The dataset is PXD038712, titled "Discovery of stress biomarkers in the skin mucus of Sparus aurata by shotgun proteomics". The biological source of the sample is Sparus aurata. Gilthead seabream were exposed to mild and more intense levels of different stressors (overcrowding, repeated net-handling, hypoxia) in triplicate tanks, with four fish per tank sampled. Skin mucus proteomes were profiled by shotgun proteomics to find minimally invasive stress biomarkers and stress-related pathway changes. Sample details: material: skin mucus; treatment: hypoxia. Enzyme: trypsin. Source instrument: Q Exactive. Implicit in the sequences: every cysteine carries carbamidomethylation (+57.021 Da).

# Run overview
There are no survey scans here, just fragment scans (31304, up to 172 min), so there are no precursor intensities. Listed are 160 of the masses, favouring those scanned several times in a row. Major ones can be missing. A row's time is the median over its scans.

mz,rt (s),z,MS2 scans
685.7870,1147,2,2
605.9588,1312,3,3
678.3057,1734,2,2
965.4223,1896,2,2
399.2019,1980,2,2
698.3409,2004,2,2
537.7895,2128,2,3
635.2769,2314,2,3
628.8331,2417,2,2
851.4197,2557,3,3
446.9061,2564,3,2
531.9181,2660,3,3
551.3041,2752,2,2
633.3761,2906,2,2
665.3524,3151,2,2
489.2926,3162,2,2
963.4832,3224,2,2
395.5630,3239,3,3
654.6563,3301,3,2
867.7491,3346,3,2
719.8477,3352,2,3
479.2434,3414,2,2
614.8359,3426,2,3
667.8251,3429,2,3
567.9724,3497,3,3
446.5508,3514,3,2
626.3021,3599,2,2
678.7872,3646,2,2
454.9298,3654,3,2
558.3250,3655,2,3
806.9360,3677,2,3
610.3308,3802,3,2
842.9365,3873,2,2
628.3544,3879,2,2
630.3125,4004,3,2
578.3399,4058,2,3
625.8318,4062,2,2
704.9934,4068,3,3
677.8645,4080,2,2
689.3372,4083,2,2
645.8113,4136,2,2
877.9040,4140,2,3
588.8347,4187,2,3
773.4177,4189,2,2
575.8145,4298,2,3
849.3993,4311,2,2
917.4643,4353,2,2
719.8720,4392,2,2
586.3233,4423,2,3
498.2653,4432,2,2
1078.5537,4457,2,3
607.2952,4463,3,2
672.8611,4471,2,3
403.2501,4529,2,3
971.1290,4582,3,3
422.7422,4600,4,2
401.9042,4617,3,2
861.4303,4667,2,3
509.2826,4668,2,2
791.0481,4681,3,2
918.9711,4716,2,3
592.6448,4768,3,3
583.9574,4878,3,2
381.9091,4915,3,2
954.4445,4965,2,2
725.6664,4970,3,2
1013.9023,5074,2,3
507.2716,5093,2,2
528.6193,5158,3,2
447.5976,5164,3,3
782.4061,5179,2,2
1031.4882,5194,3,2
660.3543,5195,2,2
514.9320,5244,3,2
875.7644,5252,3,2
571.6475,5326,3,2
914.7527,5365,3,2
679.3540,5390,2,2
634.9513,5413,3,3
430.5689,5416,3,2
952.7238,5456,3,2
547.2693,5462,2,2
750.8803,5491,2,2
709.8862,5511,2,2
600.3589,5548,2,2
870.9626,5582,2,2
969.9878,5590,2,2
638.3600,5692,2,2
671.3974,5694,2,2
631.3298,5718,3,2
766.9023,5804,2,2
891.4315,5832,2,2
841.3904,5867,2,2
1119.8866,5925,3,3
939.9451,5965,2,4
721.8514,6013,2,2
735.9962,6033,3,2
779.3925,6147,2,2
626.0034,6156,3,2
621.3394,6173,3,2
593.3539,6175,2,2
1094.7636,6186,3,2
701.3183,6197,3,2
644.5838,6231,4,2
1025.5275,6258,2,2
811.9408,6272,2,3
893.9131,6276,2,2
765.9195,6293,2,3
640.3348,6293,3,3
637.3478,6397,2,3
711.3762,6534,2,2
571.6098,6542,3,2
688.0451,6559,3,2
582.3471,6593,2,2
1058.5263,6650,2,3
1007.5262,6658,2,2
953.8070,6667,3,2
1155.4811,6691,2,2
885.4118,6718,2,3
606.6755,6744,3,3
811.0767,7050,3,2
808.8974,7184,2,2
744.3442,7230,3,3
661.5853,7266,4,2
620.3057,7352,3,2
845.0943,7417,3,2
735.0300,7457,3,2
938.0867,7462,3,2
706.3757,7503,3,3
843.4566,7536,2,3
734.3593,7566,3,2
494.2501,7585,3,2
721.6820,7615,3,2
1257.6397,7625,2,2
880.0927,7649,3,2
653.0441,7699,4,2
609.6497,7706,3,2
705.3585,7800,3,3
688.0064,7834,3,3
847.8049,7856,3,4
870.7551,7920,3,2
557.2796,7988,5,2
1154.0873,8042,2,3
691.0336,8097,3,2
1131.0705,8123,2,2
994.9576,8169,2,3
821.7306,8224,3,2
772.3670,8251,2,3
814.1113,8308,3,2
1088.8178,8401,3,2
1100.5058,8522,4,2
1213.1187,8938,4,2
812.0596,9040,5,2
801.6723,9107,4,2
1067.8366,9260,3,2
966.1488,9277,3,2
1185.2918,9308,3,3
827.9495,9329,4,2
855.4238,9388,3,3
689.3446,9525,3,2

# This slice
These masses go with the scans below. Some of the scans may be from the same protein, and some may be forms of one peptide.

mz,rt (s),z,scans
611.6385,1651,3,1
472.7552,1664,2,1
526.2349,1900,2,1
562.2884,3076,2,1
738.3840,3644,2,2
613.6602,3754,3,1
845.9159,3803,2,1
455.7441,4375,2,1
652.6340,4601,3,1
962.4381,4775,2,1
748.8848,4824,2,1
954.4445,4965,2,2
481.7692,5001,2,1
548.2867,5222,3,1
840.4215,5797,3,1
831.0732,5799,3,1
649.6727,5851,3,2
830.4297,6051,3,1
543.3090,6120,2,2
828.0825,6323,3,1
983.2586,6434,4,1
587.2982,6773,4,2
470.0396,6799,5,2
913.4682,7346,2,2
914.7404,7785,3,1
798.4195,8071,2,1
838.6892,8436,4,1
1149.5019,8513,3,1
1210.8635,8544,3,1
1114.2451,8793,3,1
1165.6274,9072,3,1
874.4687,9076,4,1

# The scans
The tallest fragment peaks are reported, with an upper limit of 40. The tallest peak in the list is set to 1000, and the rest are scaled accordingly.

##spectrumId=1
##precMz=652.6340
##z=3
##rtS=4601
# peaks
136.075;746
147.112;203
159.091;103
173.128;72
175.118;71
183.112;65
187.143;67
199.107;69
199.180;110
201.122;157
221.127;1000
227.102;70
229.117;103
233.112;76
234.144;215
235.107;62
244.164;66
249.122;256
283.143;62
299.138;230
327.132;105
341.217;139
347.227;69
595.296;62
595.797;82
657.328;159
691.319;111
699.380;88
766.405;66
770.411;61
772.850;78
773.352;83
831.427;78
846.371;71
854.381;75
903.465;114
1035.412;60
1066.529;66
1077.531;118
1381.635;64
Candidate: TFYYAEDYHQQYLSK (confidence 0.99)
Fragment ions: [(221.13, "a2+"), (136.08, "imm. Y"), (249.12, "b2+"), (299.14, "int(YY-CO)"), (234.14, "y2+"), (147.11, "y1+"), (201.12, "int(LS)"), (903.47, "y7+"), (691.32, "y11++"), (327.13, "int(YY)"), (773.35, "y12++ 13C"), (772.85, "y12++"), (854.38, "y13++"), (173.13, "int(LS-CO)"), (347.23, "y3+"), (766.41, "y6+"), (1066.53, "y8+"), (183.11, "int(LS-H2O)"), (1381.64, "y11+"), (235.11, "int(YA)"), (1035.41, "b8-H2O+")]

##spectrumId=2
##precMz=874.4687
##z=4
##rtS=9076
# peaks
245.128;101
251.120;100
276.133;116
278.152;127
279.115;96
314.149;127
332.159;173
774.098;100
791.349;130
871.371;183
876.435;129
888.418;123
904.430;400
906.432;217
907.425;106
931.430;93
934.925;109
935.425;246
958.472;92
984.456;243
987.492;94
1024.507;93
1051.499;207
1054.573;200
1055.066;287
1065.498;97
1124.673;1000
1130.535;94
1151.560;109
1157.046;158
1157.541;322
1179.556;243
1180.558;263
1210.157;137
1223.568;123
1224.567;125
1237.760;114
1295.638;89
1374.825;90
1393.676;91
Candidate: MFLQEVASVAPTLPFYYYHIPAVTGVNVLVR (confidence 0.60)
Fragment ions: [(1124.67, "y11+"), (1055.07, "y18++ 13C"), (906.43, "b8+"), (1054.57, "y18++"), (871.37, "int(PFYYYH)"), (1210.16, "y21++"), (888.42, "b8-H2O+"), (1237.76, "y12+"), (251.12, "a2+"), (279.12, "b2+"), (987.49, "b9-H2O+"), (1374.83, "y13+")]
Likely also present: FRCPETLFQPSFIGMESAGIHETTYNSIMK, charge 4, m/z 873.67; its peaks: y2+ 278.15, b6+ 791.35, b7+ 904.43, b8+ 1051.50, b9+ 1179.56, y10+ 1223.57, y12+ 1393.68

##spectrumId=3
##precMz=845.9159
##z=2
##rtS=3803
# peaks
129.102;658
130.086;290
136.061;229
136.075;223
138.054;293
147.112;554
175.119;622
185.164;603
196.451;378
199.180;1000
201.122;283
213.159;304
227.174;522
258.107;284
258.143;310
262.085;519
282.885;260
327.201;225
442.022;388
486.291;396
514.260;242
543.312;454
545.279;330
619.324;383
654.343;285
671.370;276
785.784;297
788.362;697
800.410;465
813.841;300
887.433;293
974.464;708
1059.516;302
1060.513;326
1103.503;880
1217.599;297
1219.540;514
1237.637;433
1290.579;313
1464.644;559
Candidate: ILSSACMQEQGPLEK (confidence 0.90)
Fragment ions: [(199.18, "a2+"), (129.10, "y1-H2O+"), (1464.64, "y13+"), (147.11, "y1+"), (227.17, "b2+"), (1219.54, "y10+"), (800.41, "y7+"), (543.31, "y5+"), (486.29, "y4+"), (1060.51, "y9+ 13C"), (1290.58, "y11+"), (258.14, "y2-H2O+"), (1059.52, "y9+"), (130.09, "y1-NH3+"), (654.34, "y6-NH3+"), (671.37, "y6+")]

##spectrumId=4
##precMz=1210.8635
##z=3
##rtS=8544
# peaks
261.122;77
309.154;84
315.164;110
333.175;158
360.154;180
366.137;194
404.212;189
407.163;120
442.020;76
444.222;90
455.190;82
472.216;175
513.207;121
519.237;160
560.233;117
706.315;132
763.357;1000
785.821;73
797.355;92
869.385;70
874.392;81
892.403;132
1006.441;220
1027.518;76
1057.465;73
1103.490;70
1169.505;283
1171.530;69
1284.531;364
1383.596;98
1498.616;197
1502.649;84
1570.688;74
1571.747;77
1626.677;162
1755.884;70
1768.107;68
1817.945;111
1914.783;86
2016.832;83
Candidate: SFPNPYPNWDQGVLTSNSGADVDYNEPFDAEGK (confidence 0.90)
Fragment ions: [(763.36, "y7+"), (1284.53, "y11+"), (1169.51, "y10+"), (1006.44, "y9+"), (1498.62, "y13+"), (404.21, "y4+"), (360.15, "int(PFD)"), (472.22, "int(PNPY)"), (1626.68, "y15+"), (519.24, "y5+"), (333.18, "y3+"), (706.32, "b6+"), (892.40, "y8+"), (513.21, "int(PNWD)"), (560.23, "int(PFDAE)"), (315.16, "y3-H2O+"), (1383.60, "y12+"), (1914.78, "y18+"), (1502.65, "b13+"), (309.15, "int(PNP)"), (874.39, "y8-H2O+"), (261.12, "int(PY)"), (1103.49, "b9+")]

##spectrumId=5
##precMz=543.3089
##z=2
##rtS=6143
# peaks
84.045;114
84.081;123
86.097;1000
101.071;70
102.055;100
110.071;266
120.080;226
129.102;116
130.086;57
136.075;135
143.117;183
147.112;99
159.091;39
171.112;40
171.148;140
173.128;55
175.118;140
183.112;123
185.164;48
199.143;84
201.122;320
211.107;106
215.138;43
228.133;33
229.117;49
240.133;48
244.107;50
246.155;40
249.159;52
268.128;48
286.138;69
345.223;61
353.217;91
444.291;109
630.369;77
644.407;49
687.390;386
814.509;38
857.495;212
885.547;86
Candidate: EVGIGWVVAR (confidence 0.99)
Fragment ions: [(86.10, "imm. L/I"), (687.39, "y6+"), (201.12, "a2+"), (857.50, "y8+"), (143.12, "int(GI-CO)"), (171.15, "int(VV-CO)"), (175.12, "y1+"), (84.05, "imm. E-H2O"), (444.29, "y4+"), (211.11, "b2-H2O+"), (102.06, "a1+"), (199.14, "int(VV)"), (630.37, "y5+"), (286.14, "b3+"), (345.22, "y3+"), (244.11, "int(GW)"), (229.12, "b2+"), (268.13, "b3-H2O+"), (246.16, "y2+"), (171.11, "int(GI)"), (159.09, "imm. W"), (228.13, "int(GIG)")]

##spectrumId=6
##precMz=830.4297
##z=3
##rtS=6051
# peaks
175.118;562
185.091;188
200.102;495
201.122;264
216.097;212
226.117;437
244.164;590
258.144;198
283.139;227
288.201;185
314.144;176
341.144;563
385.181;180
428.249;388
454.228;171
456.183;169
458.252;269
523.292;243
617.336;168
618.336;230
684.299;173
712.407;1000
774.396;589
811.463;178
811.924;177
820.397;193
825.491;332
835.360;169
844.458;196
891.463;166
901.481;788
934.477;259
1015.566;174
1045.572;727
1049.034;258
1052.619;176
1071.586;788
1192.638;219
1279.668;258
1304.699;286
Candidate: PAPQDISSATELSFPHQAALPSPK (confidence 0.90)
Fragment ions: [(1045.57, "y10+"), (244.16, "y2+"), (774.40, "y22+++"), (341.14, "int(PQD)"), (428.25, "y4+"), (934.48, "y18++"), (1279.67, "y12+"), (523.29, "y10++"), (618.34, "int(PHQAAL)"), (1192.64, "y11+"), (811.46, "y8+"), (811.92, "y15++"), (454.23, "int(PQDI)")]

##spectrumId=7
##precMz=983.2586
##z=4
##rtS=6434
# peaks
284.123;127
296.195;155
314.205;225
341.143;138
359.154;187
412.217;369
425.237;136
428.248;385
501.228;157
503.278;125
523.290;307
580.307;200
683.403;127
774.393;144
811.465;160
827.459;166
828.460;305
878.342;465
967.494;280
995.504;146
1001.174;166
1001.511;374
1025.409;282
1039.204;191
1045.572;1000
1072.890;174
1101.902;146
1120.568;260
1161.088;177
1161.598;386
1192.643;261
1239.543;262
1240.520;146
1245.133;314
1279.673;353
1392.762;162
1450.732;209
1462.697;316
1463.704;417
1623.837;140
Compared with scan 6, this peptide measures about 1440.74 Da heavier. Shared peaks include that scan's y4+, y8+, y10+, y10++, y11+, y12+ and y22+++.
Candidate: VLTEQGSTITPADKPAPQDISSATELSFPHQAALPSPK (confidence 0.90)
Fragment ions: [(1045.57, "y10+"), (1161.60, "y22++ 13C"), (428.25, "y4+"), (1001.51, "y29+++ 13C"), (412.22, "int(PADK)"), (1279.67, "y12+"), (1245.13, "y24++"), (523.29, "y10++"), (967.49, "y28+++"), (1192.64, "y11+"), (1120.57, "y33+++"), (314.21, "b3+"), (1450.73, "y28++"), (580.31, "int(PADKPA)"), (359.15, "int(TEQ)"), (1161.09, "y22++"), (1001.17, "y29+++"), (1392.76, "y13+"), (811.47, "y8+"), (296.20, "b3-H2O+"), (774.39, "y22+++"), (341.14, "int(PQD)"), (425.24, "b4-H2O+"), (683.40, "y7+"), (284.12, "int(PAD)")]

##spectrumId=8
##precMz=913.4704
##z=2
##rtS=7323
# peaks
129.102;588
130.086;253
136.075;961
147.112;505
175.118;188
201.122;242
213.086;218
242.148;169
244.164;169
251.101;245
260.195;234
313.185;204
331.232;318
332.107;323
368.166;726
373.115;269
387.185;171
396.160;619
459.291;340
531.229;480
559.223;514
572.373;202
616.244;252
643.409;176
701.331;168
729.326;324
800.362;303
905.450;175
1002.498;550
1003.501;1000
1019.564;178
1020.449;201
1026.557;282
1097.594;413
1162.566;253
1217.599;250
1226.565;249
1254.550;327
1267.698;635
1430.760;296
Candidate: GSNHYGIAGYYALQALK (confidence 0.90)
Fragment ions: [(136.08, "imm. Y"), (368.17, "a4+"), (1267.70, "y12+"), (396.16, "b4+"), (129.10, "y1-H2O+"), (559.22, "b5+"), (147.11, "y1+"), (531.23, "a5+"), (1097.59, "y10+"), (459.29, "y4+"), (1254.55, "b12+"), (729.33, "b7+"), (331.23, "y3+"), (800.36, "b8+"), (1430.76, "y13+"), (1026.56, "y9+"), (130.09, "y1-NH3+"), (616.24, "b6+"), (260.20, "y2+"), (313.19, "int(ALQ)"), (572.37, "y5+"), (1020.45, "b10+"), (643.41, "y6+"), (242.15, "int(LQ)"), (701.33, "a7+")]

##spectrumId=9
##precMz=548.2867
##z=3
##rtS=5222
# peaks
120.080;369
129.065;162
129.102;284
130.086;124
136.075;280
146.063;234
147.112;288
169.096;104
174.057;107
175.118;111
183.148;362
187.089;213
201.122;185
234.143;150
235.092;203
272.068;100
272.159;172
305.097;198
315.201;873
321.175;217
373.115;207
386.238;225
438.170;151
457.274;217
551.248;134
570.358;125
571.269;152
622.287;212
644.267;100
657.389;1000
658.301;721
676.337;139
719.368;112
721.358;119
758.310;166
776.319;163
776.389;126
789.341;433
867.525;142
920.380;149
Candidate: ECTLGTNPISLAAPAK (confidence 0.90)
Fragment ions: [(657.39, "y7+"), (315.20, "y3+"), (147.11, "y1+"), (129.10, "y1-H2O+"), (386.24, "y4+"), (457.27, "y5+"), (373.12, "b3-H2O+"), (201.12, "y2-NH3+"), (272.16, "int(TLG)"), (758.31, "b7-H2O+"), (776.32, "b7+"), (867.53, "y9+"), (570.36, "y6+"), (130.09, "y1-NH3+"), (169.10, "int(AP)"), (644.27, "b6-H2O+"), (272.07, "b2-H2O+")]

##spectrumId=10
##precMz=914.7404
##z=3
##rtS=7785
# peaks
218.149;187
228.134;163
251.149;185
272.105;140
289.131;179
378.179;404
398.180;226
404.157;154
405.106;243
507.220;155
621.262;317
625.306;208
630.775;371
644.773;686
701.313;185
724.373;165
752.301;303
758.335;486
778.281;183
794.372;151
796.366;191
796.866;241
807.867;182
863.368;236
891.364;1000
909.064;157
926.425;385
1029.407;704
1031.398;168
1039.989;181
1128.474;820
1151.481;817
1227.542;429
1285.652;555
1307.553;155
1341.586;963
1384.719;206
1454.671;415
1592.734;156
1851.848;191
Candidate: KCDEMGGIPYHINVVNYMNECAK (confidence 0.99)
Fragment ions: [(891.36, "b8+"), (1341.59, "y11+"), (1128.47, "y9+"), (1151.48, "b10+"), (1029.41, "y8+"), (644.77, "b11++"), (758.34, "b13++"), (1227.54, "y10+"), (1454.67, "y12+"), (378.18, "y3+"), (926.43, "y15++"), (621.26, "y5+"), (752.30, "y6+"), (405.11, "int(CDE)"), (796.87, "y13++ 13C"), (863.37, "a8+"), (398.18, "int(PYH)"), (625.31, "int(PYHIN)"), (1851.85, "y15+"), (796.37, "y13++"), (218.15, "y2+"), (251.15, "int(HI)"), (701.31, "b12++"), (778.28, "b7+"), (807.87, "b14++"), (1039.99, "y18++"), (289.13, "b2+"), (724.37, "int(PYHINV)"), (228.13, "int(IN)"), (909.06, "precursor-NH3+++"), (507.22, "y4+"), (1307.55, "y22++"), (404.16, "b3+"), (272.11, "b2-NH3+")]

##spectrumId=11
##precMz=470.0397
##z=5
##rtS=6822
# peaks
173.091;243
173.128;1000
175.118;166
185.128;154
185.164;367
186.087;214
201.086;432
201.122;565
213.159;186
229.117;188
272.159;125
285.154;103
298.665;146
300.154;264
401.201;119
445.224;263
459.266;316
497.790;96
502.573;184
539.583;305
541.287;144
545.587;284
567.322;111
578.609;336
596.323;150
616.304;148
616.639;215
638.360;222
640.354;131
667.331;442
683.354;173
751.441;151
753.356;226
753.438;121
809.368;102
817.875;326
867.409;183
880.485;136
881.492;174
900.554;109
Candidate: SLAEVLVEGDHRGHYSHGLNR (confidence 0.99)
Fragment ions: [(173.13, "a2+"), (201.12, "b2+"), (667.33, "y11++"), (201.09, "int(AE)"), (185.16, "int(VL-CO)"), (578.61, "y15+++"), (817.88, "y14++"), (459.27, "y4+"), (545.59, "y14+++"), (300.15, "int(AEV)"), (445.22, "y11+++"), (173.09, "int(AE-CO)"), (753.36, "y13++"), (616.64, "y16+++ 13C"), (229.12, "int(EV)"), (213.16, "int(VL)"), (502.57, "y13+++"), (867.41, "y15++"), (683.35, "y6+"), (175.12, "y1+"), (596.32, "y5+"), (616.30, "y16+++"), (298.67, "y5++"), (272.16, "b3+"), (401.20, "b4+"), (285.15, "int(GLN)"), (809.37, "y14-NH3++")]
Likely also present: LALDIEIATYRK, charge 3, m/z 469.28; its peaks: b2+ 185.13, y4+ 567.32, y5+ 638.36, y6+ 751.44, y7+ 880.49

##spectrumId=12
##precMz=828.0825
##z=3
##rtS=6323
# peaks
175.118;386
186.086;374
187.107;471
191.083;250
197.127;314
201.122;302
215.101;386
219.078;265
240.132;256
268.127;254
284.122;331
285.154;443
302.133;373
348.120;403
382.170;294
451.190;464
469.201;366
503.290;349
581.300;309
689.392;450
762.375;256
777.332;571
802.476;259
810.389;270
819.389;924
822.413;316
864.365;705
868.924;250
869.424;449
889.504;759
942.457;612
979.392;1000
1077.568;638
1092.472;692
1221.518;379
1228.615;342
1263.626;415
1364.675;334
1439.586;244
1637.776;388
Candidate: QGVNSIFVN[Deamidated]GTTGEGMSLSVAERK (confidence 0.70)
Fragment ions: [(819.39, "y16++"), (889.50, "y8+"), (1077.57, "y10+"), (942.46, "y18++"), (187.11, "int(SV)"), (689.39, "y6+"), (869.42, "y17++ 13C"), (285.15, "b3+"), (1263.63, "y12+"), (1637.78, "y16+"), (215.10, "int(VN[Deamidated])"), (186.09, "b2+"), (469.20, "b5-NH3+"), (503.29, "y4+"), (1364.68, "y13+"), (581.30, "b6-H2O+"), (201.12, "int(SI)"), (382.17, "b4-NH3+"), (810.39, "y16-H2O++"), (219.08, "int(MS)"), (802.48, "y7+"), (268.13, "b3-NH3+"), (868.92, "y17++"), (191.08, "int(MS-CO)")]

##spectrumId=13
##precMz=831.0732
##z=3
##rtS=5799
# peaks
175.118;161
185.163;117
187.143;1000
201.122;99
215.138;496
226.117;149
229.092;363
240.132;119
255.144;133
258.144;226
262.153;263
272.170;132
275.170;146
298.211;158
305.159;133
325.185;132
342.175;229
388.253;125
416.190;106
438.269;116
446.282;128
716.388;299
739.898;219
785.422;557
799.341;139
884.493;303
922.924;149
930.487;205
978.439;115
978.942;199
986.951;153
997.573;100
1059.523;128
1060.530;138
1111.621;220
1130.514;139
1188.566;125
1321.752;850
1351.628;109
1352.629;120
Candidate: TLFRQYSDKYEEVDAEQLQK as its M+1 isotope (confidence 0.75); TLFRQ[Deamidated]YSDKYEEVDAEQLQK (confidence 0.20)
The extra dalton could be deamidation or an isotope peak.
Fragment ions for the leading candidate: [(187.14, "a2+"), (215.14, "b2+"), (716.39, "y6+"), (258.14, "y2-NH3+"), (930.49, "y8+"), (978.94, "b16-H2O++"), (986.95, "y16++"), (922.92, "y15++"), (275.17, "y2+"), (1060.53, "y9+ 13C"), (1059.52, "y9+"), (388.25, "y3+"), (1188.57, "y10+"), (1352.63, "y11+ 13C"), (978.44, "y16-NH3++"), (1351.63, "y11+")]

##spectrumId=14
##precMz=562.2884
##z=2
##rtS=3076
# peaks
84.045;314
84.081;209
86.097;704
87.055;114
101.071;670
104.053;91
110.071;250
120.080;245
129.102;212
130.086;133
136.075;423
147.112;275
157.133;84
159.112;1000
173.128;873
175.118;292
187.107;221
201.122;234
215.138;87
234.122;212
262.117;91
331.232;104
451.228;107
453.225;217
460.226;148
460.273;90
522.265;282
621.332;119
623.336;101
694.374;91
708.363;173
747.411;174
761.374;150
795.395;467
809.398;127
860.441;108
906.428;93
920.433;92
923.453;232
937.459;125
Candidate: SLQSSVAFER (confidence 0.99)
Fragment ions: [(159.11, "int(SV-CO)"), (173.13, "a2+"), (86.10, "imm. L/I"), (101.07, "imm. Q"), (795.40, "y7+"), (84.05, "imm. E-H2O"), (175.12, "y1+"), (522.27, "y4+"), (120.08, "imm. F"), (201.12, "b2+"), (923.45, "y8+"), (187.11, "int(SV)"), (453.23, "y8-H2O++"), (708.36, "y6+"), (621.33, "y5+"), (451.23, "y3+"), (906.43, "y8-NH3+")]

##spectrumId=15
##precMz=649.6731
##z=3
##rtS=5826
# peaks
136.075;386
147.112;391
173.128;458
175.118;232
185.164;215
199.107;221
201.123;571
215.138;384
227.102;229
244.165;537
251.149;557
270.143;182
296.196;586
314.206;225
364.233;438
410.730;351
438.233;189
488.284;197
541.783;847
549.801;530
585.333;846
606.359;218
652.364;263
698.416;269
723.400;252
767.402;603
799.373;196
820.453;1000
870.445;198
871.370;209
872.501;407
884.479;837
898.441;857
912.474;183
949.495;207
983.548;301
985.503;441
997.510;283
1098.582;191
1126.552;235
Candidate: unidentified

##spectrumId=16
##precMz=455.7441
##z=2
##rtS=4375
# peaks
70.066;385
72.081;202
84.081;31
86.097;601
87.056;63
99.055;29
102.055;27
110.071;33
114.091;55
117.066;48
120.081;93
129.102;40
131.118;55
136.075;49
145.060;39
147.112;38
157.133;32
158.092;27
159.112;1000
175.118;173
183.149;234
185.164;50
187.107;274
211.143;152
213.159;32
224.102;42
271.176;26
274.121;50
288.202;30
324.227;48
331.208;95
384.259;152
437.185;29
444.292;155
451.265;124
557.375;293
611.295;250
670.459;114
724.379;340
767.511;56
Candidate: SVLCYLR (confidence 0.99)
Fragment ions: [(159.11, "a2+"), (86.10, "imm. L/I"), (724.38, "y5+"), (187.11, "b2+"), (611.30, "y4+"), (72.08, "imm. V"), (175.12, "y1+"), (451.27, "y3+"), (185.16, "int(VL-CO)"), (274.12, "int(LC)"), (136.08, "imm. Y"), (213.16, "int(VL)"), (288.20, "y2+"), (437.19, "int(LCY)"), (158.09, "y1-NH3+"), (271.18, "y2-NH3+")]

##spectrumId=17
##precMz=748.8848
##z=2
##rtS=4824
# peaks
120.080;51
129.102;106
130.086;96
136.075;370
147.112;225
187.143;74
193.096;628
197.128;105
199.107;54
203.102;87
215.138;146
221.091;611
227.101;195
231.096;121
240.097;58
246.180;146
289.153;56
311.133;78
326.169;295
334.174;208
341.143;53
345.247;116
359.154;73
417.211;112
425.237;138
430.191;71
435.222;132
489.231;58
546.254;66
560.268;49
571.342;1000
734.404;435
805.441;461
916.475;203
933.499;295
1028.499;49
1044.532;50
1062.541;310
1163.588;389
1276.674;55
Candidate: GYLTEQAYPEVVK (confidence 0.99)
Fragment ions: [(571.34, "y5+"), (193.10, "a2+"), (221.09, "b2+"), (805.44, "y7+"), (734.40, "y6+"), (1163.59, "y10+"), (136.08, "imm. Y"), (1062.54, "y9+"), (933.50, "y8+"), (326.17, "int(PEV)"), (147.11, "y1+"), (334.17, "b3+"), (916.48, "y8-NH3+"), (227.10, "int(PE)"), (246.18, "y2+"), (215.14, "int(LT)"), (425.24, "int(PEVV)"), (435.22, "b4+"), (231.10, "int(TE)"), (345.25, "y3+"), (417.21, "b4-H2O+"), (129.10, "y1-H2O+"), (197.13, "int(LT-H2O)"), (130.09, "y1-NH3+"), (203.10, "int(TE-CO)"), (187.14, "int(LT-CO)"), (359.15, "int(TEQ)"), (430.19, "int(TEQA)"), (546.25, "b5-H2O+"), (489.23, "int(YPEV)"), (1276.67, "y11+"), (199.11, "int(PE-CO)"), (341.14, "int(TEQ-H2O)"), (1044.53, "y9-H2O+")]

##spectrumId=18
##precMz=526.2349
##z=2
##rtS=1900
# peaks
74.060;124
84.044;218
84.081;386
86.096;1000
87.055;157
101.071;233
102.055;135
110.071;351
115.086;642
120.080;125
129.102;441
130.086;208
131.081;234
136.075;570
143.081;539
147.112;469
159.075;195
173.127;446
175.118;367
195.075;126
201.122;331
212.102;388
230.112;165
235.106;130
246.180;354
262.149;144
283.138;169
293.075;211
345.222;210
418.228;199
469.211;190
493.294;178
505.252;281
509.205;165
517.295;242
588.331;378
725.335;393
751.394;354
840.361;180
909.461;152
Candidate: NPDGYCGLR (confidence 0.99)
Fragment ions: [(86.10, "imm. L/I"), (136.08, "imm. Y"), (725.34, "y6+"), (212.10, "b2+"), (175.12, "y1+"), (505.25, "y4+"), (345.22, "y3+"), (469.21, "y8++"), (840.36, "y7+"), (87.06, "a1+"), (195.08, "b2-NH3+")]

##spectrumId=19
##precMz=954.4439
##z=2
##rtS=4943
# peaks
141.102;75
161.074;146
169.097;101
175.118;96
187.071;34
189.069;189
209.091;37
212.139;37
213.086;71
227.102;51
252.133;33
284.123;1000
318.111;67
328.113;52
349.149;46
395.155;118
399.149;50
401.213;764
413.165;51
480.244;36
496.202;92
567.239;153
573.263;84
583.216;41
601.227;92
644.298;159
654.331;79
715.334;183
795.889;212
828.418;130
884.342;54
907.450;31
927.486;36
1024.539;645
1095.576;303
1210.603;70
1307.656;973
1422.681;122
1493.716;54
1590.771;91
Candidate: GMEPADPDAPVLAAGDPER (confidence 0.99)
Fragment ions: [(284.12, "int(PAD)"), (1307.66, "y13+"), (401.21, "y3+"), (1024.54, "y10+"), (1095.58, "y11+"), (795.89, "y16++"), (189.07, "b2+"), (715.33, "y7+"), (644.30, "y6+"), (567.24, "int(PADPDA)"), (161.07, "a2+"), (828.42, "y8+"), (1422.68, "y14+"), (169.10, "int(PA)"), (175.12, "y1+"), (496.20, "int(PADPD)"), (601.23, "b6+"), (1590.77, "y16+"), (573.26, "y5+"), (654.33, "y13++"), (141.10, "int(PA-CO)"), (213.09, "int(DP)"), (1210.60, "y12+"), (318.11, "b3+"), (884.34, "b9+"), (1493.72, "y15+"), (328.11, "int(DPD)"), (227.10, "int(EP)"), (413.17, "int(EPAD)"), (399.15, "int(ADPD)"), (583.22, "b6-H2O+"), (209.09, "int(EP-H2O)"), (480.24, "int(PDAPV)"), (927.49, "y9+"), (187.07, "int(AD)")]

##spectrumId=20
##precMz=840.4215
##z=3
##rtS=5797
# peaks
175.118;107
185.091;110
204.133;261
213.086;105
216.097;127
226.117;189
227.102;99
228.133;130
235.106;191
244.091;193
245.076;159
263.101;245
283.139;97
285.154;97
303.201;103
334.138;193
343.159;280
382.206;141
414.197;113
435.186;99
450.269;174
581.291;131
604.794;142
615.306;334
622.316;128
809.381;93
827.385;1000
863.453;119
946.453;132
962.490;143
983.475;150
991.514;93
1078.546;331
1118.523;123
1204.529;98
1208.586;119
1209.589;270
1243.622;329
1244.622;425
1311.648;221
Candidate: GILGNFEPKEPEPQGVPDGPGEGAK (confidence 0.60)
Fragment ions: [(827.39, "y9+"), (615.31, "y7+"), (1311.65, "b12+"), (244.09, "int(GEG)"), (983.48, "y11+"), (604.79, "y13++"), (382.21, "int(PQGV)"), (581.29, "int(PKEPE)"), (1118.52, "y22++"), (1208.59, "y13+"), (414.20, "y9++"), (283.14, "int(PQG)"), (285.15, "int(LGN)"), (809.38, "y9-H2O+")]

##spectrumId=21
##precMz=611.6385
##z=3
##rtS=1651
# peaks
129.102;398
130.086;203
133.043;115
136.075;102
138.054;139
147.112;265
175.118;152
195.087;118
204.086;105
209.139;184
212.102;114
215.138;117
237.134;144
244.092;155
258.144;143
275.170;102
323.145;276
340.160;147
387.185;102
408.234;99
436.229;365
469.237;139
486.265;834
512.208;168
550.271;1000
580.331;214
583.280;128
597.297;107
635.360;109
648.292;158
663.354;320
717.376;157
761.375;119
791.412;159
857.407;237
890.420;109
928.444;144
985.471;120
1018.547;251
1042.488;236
Candidate: HGGAINLQNADQQPNQK (confidence 0.99)
Fragment ions: [(550.27, "b6+"), (486.27, "y4+"), (129.10, "y1-H2O+"), (436.23, "b5+"), (663.35, "b7+"), (323.15, "b4+"), (147.11, "y1+"), (857.41, "y7+"), (1042.49, "y9+"), (130.09, "y1-NH3+"), (791.41, "b8+"), (244.09, "int(DQ)"), (340.16, "int(QPN)"), (928.44, "y8+"), (258.14, "y2-NH3+"), (469.24, "y4-NH3+"), (195.09, "b2+"), (212.10, "int(PN)"), (635.36, "a7+"), (597.30, "y5-NH3+"), (275.17, "y2+"), (408.23, "a5+")]

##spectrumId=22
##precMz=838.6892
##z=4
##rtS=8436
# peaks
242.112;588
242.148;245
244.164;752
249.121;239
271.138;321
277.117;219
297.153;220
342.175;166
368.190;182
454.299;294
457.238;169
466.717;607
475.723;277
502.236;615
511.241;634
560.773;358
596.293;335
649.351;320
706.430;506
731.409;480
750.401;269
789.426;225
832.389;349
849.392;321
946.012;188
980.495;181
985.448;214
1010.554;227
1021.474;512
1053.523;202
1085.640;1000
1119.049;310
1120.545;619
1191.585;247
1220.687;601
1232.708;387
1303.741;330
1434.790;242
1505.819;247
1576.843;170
Candidate: AAQHQANQTAVAAQAAATAAAMAFPHGVLQPLPK (confidence 0.90)
Fragment ions: [(1085.64, "y10+"), (244.16, "y2+"), (511.24, "b10++"), (1120.55, "b11+"), (502.24, "b10-H2O++"), (466.72, "b9-H2O++"), (1021.47, "b10+"), (1232.71, "y11+"), (560.77, "b11++"), (596.29, "b12++"), (1303.74, "y12+"), (271.14, "b3+"), (849.39, "b8+"), (454.30, "y4+"), (475.72, "b9++"), (1505.82, "y14+"), (1191.59, "b12+"), (242.15, "int(LQ)"), (1434.79, "y13+"), (946.01, "y19++"), (1576.84, "y15+"), (342.18, "int(AAQA)")]

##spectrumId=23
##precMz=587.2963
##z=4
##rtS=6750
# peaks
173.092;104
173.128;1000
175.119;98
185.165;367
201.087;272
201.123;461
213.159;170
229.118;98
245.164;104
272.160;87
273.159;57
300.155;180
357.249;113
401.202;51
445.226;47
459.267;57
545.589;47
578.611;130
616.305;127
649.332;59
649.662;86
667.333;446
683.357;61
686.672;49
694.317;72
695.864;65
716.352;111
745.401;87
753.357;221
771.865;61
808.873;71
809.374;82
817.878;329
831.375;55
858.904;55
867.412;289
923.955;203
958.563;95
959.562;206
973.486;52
Same neutral mass as scan 11, in a different charge state. Recurring here: that scan's y11++, y11+++, y13++, y14++, y14+++, y15++, y15+++ and y16+++.
Candidate: SLAEVLVEGDHRGHYSHGLNR (confidence 0.99)
Fragment ions: [(173.13, "a2+"), (201.12, "b2+"), (667.33, "y11++"), (185.17, "int(VL-CO)"), (817.88, "y14++"), (867.41, "y15++"), (201.09, "int(AE)"), (753.36, "y13++"), (923.96, "y16++"), (300.16, "int(AEV)"), (213.16, "int(VL)"), (578.61, "y15+++"), (616.31, "y16+++"), (173.09, "int(AE-CO)"), (175.12, "y1+"), (229.12, "int(EV)"), (272.16, "b3+"), (649.66, "y17+++ 13C"), (809.37, "y14-H2O++ 13C"), (808.87, "y14-H2O++"), (683.36, "y6+"), (649.33, "y17+++"), (459.27, "y4+"), (858.90, "y15-NH3++"), (973.49, "y17++"), (401.20, "b4+"), (686.67, "b19+++"), (545.59, "y14+++"), (445.23, "y11+++")]

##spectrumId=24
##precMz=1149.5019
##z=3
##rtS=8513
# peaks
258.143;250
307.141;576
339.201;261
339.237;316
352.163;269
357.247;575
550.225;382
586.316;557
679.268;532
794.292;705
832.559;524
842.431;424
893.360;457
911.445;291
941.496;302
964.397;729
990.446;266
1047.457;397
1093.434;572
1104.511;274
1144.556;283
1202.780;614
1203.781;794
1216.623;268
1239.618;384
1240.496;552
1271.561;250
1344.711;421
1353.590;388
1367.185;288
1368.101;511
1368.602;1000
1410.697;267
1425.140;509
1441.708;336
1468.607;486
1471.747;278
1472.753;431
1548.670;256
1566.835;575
Candidate: FGFSCLGGTDSVKHENEIDLFEAVDENECK (confidence 0.90)
Fragment ions: [(1368.60, "y24++ 13C"), (964.40, "y8+"), (794.29, "y6+"), (307.14, "y2+"), (1093.43, "y9+"), (1240.50, "y10+"), (679.27, "y5+"), (1368.10, "y24++"), (1468.61, "y12+"), (893.36, "y7+"), (1047.46, "b19++"), (1353.59, "y11+"), (550.23, "y4+"), (352.16, "b3+")]

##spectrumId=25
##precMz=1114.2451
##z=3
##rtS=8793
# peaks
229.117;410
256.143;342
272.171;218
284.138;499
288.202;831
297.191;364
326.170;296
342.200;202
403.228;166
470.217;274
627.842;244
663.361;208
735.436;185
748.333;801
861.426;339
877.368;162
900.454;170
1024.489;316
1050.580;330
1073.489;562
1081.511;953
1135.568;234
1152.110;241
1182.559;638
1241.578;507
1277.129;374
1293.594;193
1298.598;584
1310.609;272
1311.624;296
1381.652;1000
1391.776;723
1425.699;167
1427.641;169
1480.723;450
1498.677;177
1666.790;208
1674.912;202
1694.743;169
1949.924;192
Candidate: DLLPAKPVEISVEPWWVAQTGYITEDDIR (confidence 0.98)
Fragment ions: [(1381.65, "y12+"), (1081.51, "y9+"), (288.20, "y2+"), (1391.78, "b13+"), (1182.56, "y10+"), (284.14, "int(PW)"), (1480.72, "y13+"), (229.12, "b2+"), (297.19, "int(PAK)"), (256.14, "int(PW-CO)"), (861.43, "y7+"), (1024.49, "y8+"), (1311.62, "y11+ 13C"), (326.17, "int(PVE)"), (470.22, "int(PWW)"), (1310.61, "y11+"), (1666.79, "y14+"), (1674.91, "b15+"), (342.20, "b3+"), (1293.59, "y11-NH3+"), (1949.92, "y16+"), (735.44, "b7+"), (403.23, "y3+")]

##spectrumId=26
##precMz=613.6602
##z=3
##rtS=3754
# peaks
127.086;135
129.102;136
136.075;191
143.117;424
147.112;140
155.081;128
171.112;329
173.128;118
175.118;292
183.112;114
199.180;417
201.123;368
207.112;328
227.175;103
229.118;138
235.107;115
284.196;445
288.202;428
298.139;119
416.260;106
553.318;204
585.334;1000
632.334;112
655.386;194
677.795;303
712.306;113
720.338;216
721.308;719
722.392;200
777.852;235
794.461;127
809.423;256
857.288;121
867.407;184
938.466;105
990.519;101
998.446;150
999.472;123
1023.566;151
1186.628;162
Candidate: GPQEAAVYTQQIHQLR (confidence 0.90)
Fragment ions: [(288.20, "y2+"), (175.12, "y1+"), (553.32, "y4+"), (136.08, "imm. Y"), (1186.63, "y9+"), (1023.57, "y8+"), (127.09, "a2+"), (155.08, "b2+"), (794.46, "y6+"), (416.26, "y3+")]
Likely also present: GIIISGEDDESHPAEIR, charge 3, m/z 613.30; its peaks: b2+ 171.11, b3+ 284.20, y5+ 585.33, y6+ 722.39, y7+ 809.42, y8+ 938.47

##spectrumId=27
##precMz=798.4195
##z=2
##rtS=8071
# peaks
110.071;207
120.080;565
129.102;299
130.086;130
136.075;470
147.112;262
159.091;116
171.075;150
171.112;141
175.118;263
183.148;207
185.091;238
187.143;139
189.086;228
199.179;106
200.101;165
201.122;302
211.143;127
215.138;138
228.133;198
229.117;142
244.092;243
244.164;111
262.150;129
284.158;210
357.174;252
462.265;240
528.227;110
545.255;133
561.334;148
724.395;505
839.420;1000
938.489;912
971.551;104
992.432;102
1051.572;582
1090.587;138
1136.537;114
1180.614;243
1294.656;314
Candidate: STLNELVDYVTVSR (confidence 0.99)
Fragment ions: [(839.42, "y7+"), (938.49, "y8+"), (1051.57, "y9+"), (724.40, "y6+"), (136.08, "imm. Y"), (1294.66, "y11+"), (201.12, "int(VT)"), (175.12, "y1+"), (357.17, "int(LNE)"), (244.09, "int(NE)"), (1180.61, "y10+"), (462.27, "y4+"), (189.09, "b2+"), (284.16, "b3-H2O+"), (228.13, "int(LN)"), (171.08, "b2-H2O+"), (561.33, "y5+"), (187.14, "int(TL-CO)"), (215.14, "int(TL)"), (545.26, "b5+"), (262.15, "y2+"), (528.23, "b5-NH3+")]

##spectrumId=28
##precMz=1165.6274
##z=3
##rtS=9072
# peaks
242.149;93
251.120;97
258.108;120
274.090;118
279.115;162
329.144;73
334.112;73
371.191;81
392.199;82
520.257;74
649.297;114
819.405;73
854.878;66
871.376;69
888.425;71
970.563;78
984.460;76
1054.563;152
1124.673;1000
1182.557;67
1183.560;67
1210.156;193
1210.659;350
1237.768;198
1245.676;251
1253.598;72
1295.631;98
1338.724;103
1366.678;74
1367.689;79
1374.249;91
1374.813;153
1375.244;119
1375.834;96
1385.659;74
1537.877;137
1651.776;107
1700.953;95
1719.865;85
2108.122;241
Candidate: MFLQEVASVAPTLPFYYYHIPAVTGVNVLVR (confidence 0.90)
Fragment ions: [(1124.67, "y11+"), (1210.66, "y21++ 13C"), (1245.68, "y22++"), (2108.12, "y18+"), (1237.77, "y12+"), (1210.16, "y21++"), (279.12, "b2+"), (1374.81, "y13+"), (1054.56, "y18++"), (1537.88, "y14+"), (258.11, "int(QE)"), (649.30, "b5+"), (1338.72, "y24++"), (251.12, "a2+"), (1700.95, "y15+"), (242.15, "int(LQ)"), (1374.25, "y25++"), (392.20, "b3+"), (371.19, "int(LQE)"), (520.26, "b4+"), (819.41, "b7+"), (888.43, "b8-H2O+"), (871.38, "int(PFYYYH)")]

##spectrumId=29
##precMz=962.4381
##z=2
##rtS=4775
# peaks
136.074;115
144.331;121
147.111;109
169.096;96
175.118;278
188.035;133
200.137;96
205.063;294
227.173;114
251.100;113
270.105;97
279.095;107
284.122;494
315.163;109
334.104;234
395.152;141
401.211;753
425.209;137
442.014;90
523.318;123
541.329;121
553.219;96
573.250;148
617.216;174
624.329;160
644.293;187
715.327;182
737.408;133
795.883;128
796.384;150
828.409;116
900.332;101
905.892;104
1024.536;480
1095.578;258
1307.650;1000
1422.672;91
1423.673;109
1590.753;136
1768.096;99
Relative to scan 19, the neutral mass is about 15.99 Da heavier. The peaks in common include that scan's y7+, y8+, y10+, y11+, y13+, y14+, y16+ and y16++. Shifted by that mass: scan 19's b2+ to 205.06, b3+ to 334.10, b6+ to 617.22, b9+ to 900.33.
Candidate: GM[Oxidation]EPADPDAPVLAAGDPER (confidence 0.99)
Fragment ions: [(1307.65, "y13+"), (401.21, "y3+"), (284.12, "int(PAD)"), (1024.54, "y10+"), (205.06, "b2+"), (175.12, "y1+"), (1095.58, "y11+"), (334.10, "b3+"), (644.29, "y6+"), (715.33, "y7+"), (617.22, "b6+"), (796.38, "y16++ 13C"), (573.25, "y5+"), (1590.75, "y16+"), (795.88, "y16++"), (828.41, "y8+"), (1423.67, "y14+ 13C"), (900.33, "b9+"), (270.11, "b3-CH4SO+"), (553.22, "b6-CH4SO+"), (169.10, "int(PA)"), (1422.67, "y14+")]

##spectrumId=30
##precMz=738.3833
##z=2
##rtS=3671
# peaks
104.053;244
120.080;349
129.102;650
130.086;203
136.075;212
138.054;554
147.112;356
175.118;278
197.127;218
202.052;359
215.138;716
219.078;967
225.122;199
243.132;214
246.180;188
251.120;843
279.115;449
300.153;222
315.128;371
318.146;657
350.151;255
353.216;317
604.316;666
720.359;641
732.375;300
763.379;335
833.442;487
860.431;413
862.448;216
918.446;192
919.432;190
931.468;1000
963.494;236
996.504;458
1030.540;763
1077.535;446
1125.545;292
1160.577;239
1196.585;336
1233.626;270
Candidate: EIGVNTVDEGTITK (confidence 0.99)
Fragment ions: [(215.14, "a2+"), (129.10, "y1-H2O+"), (1077.54, "y10+"), (147.11, "y1+"), (763.38, "y7+"), (1233.63, "y12+"), (963.49, "y9+"), (300.15, "b3+"), (862.45, "y8+"), (243.13, "b2+"), (130.09, "y1-NH3+"), (225.12, "b2-H2O+")]

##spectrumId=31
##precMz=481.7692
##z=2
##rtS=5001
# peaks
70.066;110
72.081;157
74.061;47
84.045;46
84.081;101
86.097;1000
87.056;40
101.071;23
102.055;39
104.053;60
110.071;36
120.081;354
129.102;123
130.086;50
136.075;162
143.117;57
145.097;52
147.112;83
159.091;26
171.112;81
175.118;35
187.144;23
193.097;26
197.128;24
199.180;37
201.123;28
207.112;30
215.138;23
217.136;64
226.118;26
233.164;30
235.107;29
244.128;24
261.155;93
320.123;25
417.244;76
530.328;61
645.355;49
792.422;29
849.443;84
Candidate: LGFDLGVNK (confidence 0.99)
Fragment ions: [(86.10, "imm. L/I"), (120.08, "imm. F"), (72.08, "imm. V"), (129.10, "y1-H2O+"), (84.08, "imm. K-NH3"), (261.16, "y2+"), (849.44, "y8+"), (147.11, "y1+"), (171.11, "b2+"), (417.24, "y4+"), (530.33, "y5+"), (143.12, "a2+"), (130.09, "y1-NH3+"), (645.36, "y6+"), (87.06, "imm. N"), (792.42, "y7+"), (320.12, "int(GFD)"), (244.13, "y2-NH3+")]

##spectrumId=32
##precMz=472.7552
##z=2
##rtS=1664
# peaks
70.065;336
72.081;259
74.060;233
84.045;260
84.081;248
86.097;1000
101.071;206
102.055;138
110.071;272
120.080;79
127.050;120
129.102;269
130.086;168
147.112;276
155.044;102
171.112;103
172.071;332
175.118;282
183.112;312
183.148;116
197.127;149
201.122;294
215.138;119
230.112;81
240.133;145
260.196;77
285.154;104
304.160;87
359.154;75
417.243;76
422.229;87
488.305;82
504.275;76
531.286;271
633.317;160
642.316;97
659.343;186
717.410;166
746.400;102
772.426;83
Candidate: TPIETVER (confidence 0.98)
Fragment ions: [(86.10, "imm. L/I"), (70.07, "imm. P"), (175.12, "y1+"), (84.05, "imm. E-H2O"), (72.08, "imm. V"), (74.06, "a1+"), (633.32, "y5+"), (102.06, "imm. E"), (171.11, "a2+"), (746.40, "y6+"), (304.16, "y2+"), (422.23, "y7++"), (504.28, "y4+")]
Likely also present: GNLQNLER, charge 2, m/z 472.25; its peaks: b2+ 172.07, b3+ 285.15, y3+ 417.24, y4+ 531.29, y5+ 659.34, y6+ 772.43

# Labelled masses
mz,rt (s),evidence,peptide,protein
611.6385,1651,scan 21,HGGAINLQNADQQPNQK,GALNT7
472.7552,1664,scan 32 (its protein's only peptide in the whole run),TPIETVER,FUOM (rests on one peptide)
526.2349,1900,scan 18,NPDGYCGLR,msraa
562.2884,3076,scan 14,SLQSSVAFER,Signal transducer and activator of transcription (A0A671V6R4)
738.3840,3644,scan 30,EIGVNTVDEGTITK,LANCL2
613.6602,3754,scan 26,GPQEAAVYTQQIHQLR,EEA1
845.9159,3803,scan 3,ILSSACMQEQGPLEK,Signal transducer and activator of transcription (A0A671V6R4)
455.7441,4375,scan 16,SVLCYLR,ptges3b
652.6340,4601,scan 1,TFYYAEDYHQQYLSK,msraa
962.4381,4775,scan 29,GM[Oxidation]EPADPDAPVLAAGDPER,Uncharacterized oxidoreductase YjmC-like (A0A671UD72)
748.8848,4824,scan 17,GYLTEQAYPEVVK,PPP2R5E
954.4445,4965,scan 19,GMEPADPDAPVLAAGDPER,Uncharacterized oxidoreductase YjmC-like (A0A671UD72)
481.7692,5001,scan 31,LGFDLGVNK,npl
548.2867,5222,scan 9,ECTLGTNPISLAAPAK,Uncharacterized oxidoreductase YjmC-like (A0A671UD72)
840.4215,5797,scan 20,GILGNFEPKEPEPQGVPDGPGEGAK (uncertain),"GALNT7, if the peptide is right"
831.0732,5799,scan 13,TLFRQYSDKYEEVDAEQLQK as its M+1 isotope (uncertain),Zgc:136872 (A0A671WMB8)
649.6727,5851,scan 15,unknown,-
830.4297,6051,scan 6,PAPQDISSATELSFPHQAALPSPK,Zgc:85932 (A0A671WES0)
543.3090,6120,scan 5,EVGIGWVVAR,Uncharacterized oxidoreductase YjmC-like (A0A671UD72)
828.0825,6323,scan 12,QGVNSIFVN[Deamidated]GTTGEGMSLSVAERK (uncertain),"npl, if the peptide is right"
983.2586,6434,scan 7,VLTEQGSTITPADKPAPQDISSATELSFPHQAALPSPK,Zgc:85932 (A0A671WES0)
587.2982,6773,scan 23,SLAEVLVEGDHRGHYSHGLNR,Uncharacterized oxidoreductase YjmC-like (A0A671UD72)
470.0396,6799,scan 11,SLAEVLVEGDHRGHYSHGLNR,Uncharacterized oxidoreductase YjmC-like (A0A671UD72)
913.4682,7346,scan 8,GSNHYGIAGYYALQALK,Uncharacterized oxidoreductase YjmC-like (A0A671UD72)
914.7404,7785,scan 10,KCDEMGGIPYHINVVNYMNECAK,Uncharacterized oxidoreductase YjmC-like (A0A671UD72)
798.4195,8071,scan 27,STLNELVDYVTVSR,PPP2R5E
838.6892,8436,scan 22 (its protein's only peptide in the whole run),AAQHQANQTAVAAQAAATAAAMAFPHGVLQPLPK,MBNL2 (rests on one peptide)
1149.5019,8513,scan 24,FGFSCLGGTDSVKHENEIDLFEAVDENECK,ptges3b
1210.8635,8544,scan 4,SFPNPYPNWDQGVLTSNSGADVDYNEPFDAEGK,LANCL2
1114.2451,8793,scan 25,DLLPAKPVEISVEPWWVAQTGYITEDDIR,FAM91A1
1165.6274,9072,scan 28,MFLQEVASVAPTLPFYYYHIPAVTGVNVLVR,npl
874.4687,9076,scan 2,MFLQEVASVAPTLPFYYYHIPAVTGVNVLVR (uncertain),"npl, if the peptide is right"

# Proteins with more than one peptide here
- Scans 1 and 18: 2 peptides of Mitochondrial peptide methionine sulfoxide reductase (msraa, A0A671UEN8). These scans cover residues 198-221 of its 239 residues.
- Scans 3 and 14: 2 peptides of Signal transducer and activator of transcription (LOC115587839, A0A671V6R4). These scans cover residues 112-136 of its 737 residues.
- Scans 4 and 30: 2 peptides of LanC-like protein 2 (LANCL2, A0A671X369). These scans cover residues 23-55 and 200-213 of its 431 residues.
- Scans 5, 8, 9, 10, 11, 19, 23 and 29: 6 peptides of Uncharacterized oxidoreductase YjmC-like (LOC115587339, A0A671UD72). These scans cover residues 31-51, 106-132, 154-169, 301-319 and 324-346 of its 362 residues.
- Scans 6 and 7: 2 peptides of Zgc:85932 (zgc:85932, A0A671WES0). These scans cover residues 491-528 of its 698 residues.
- Scans 16 and 24: 2 peptides of Prostaglandin E synthase 3 (ptges3b, A0A671VPR1). These scans cover residues 55-84 and 91-97 of its 178 residues.
- Scans 17 and 27: 2 peptides of Serine/threonine protein phosphatase 2A regulatory subunit (PPP2R5E, A0A671WVX3). These scans cover residues 103-129 of its 479 residues.
- Scans 28 and 31: 2 peptides of N-acetylneuraminate lyase (npl, A0A671X4G8). These scans cover residues 130-160 and 262-270 of its 310 residues. Scans 2 and 12 may belong here too.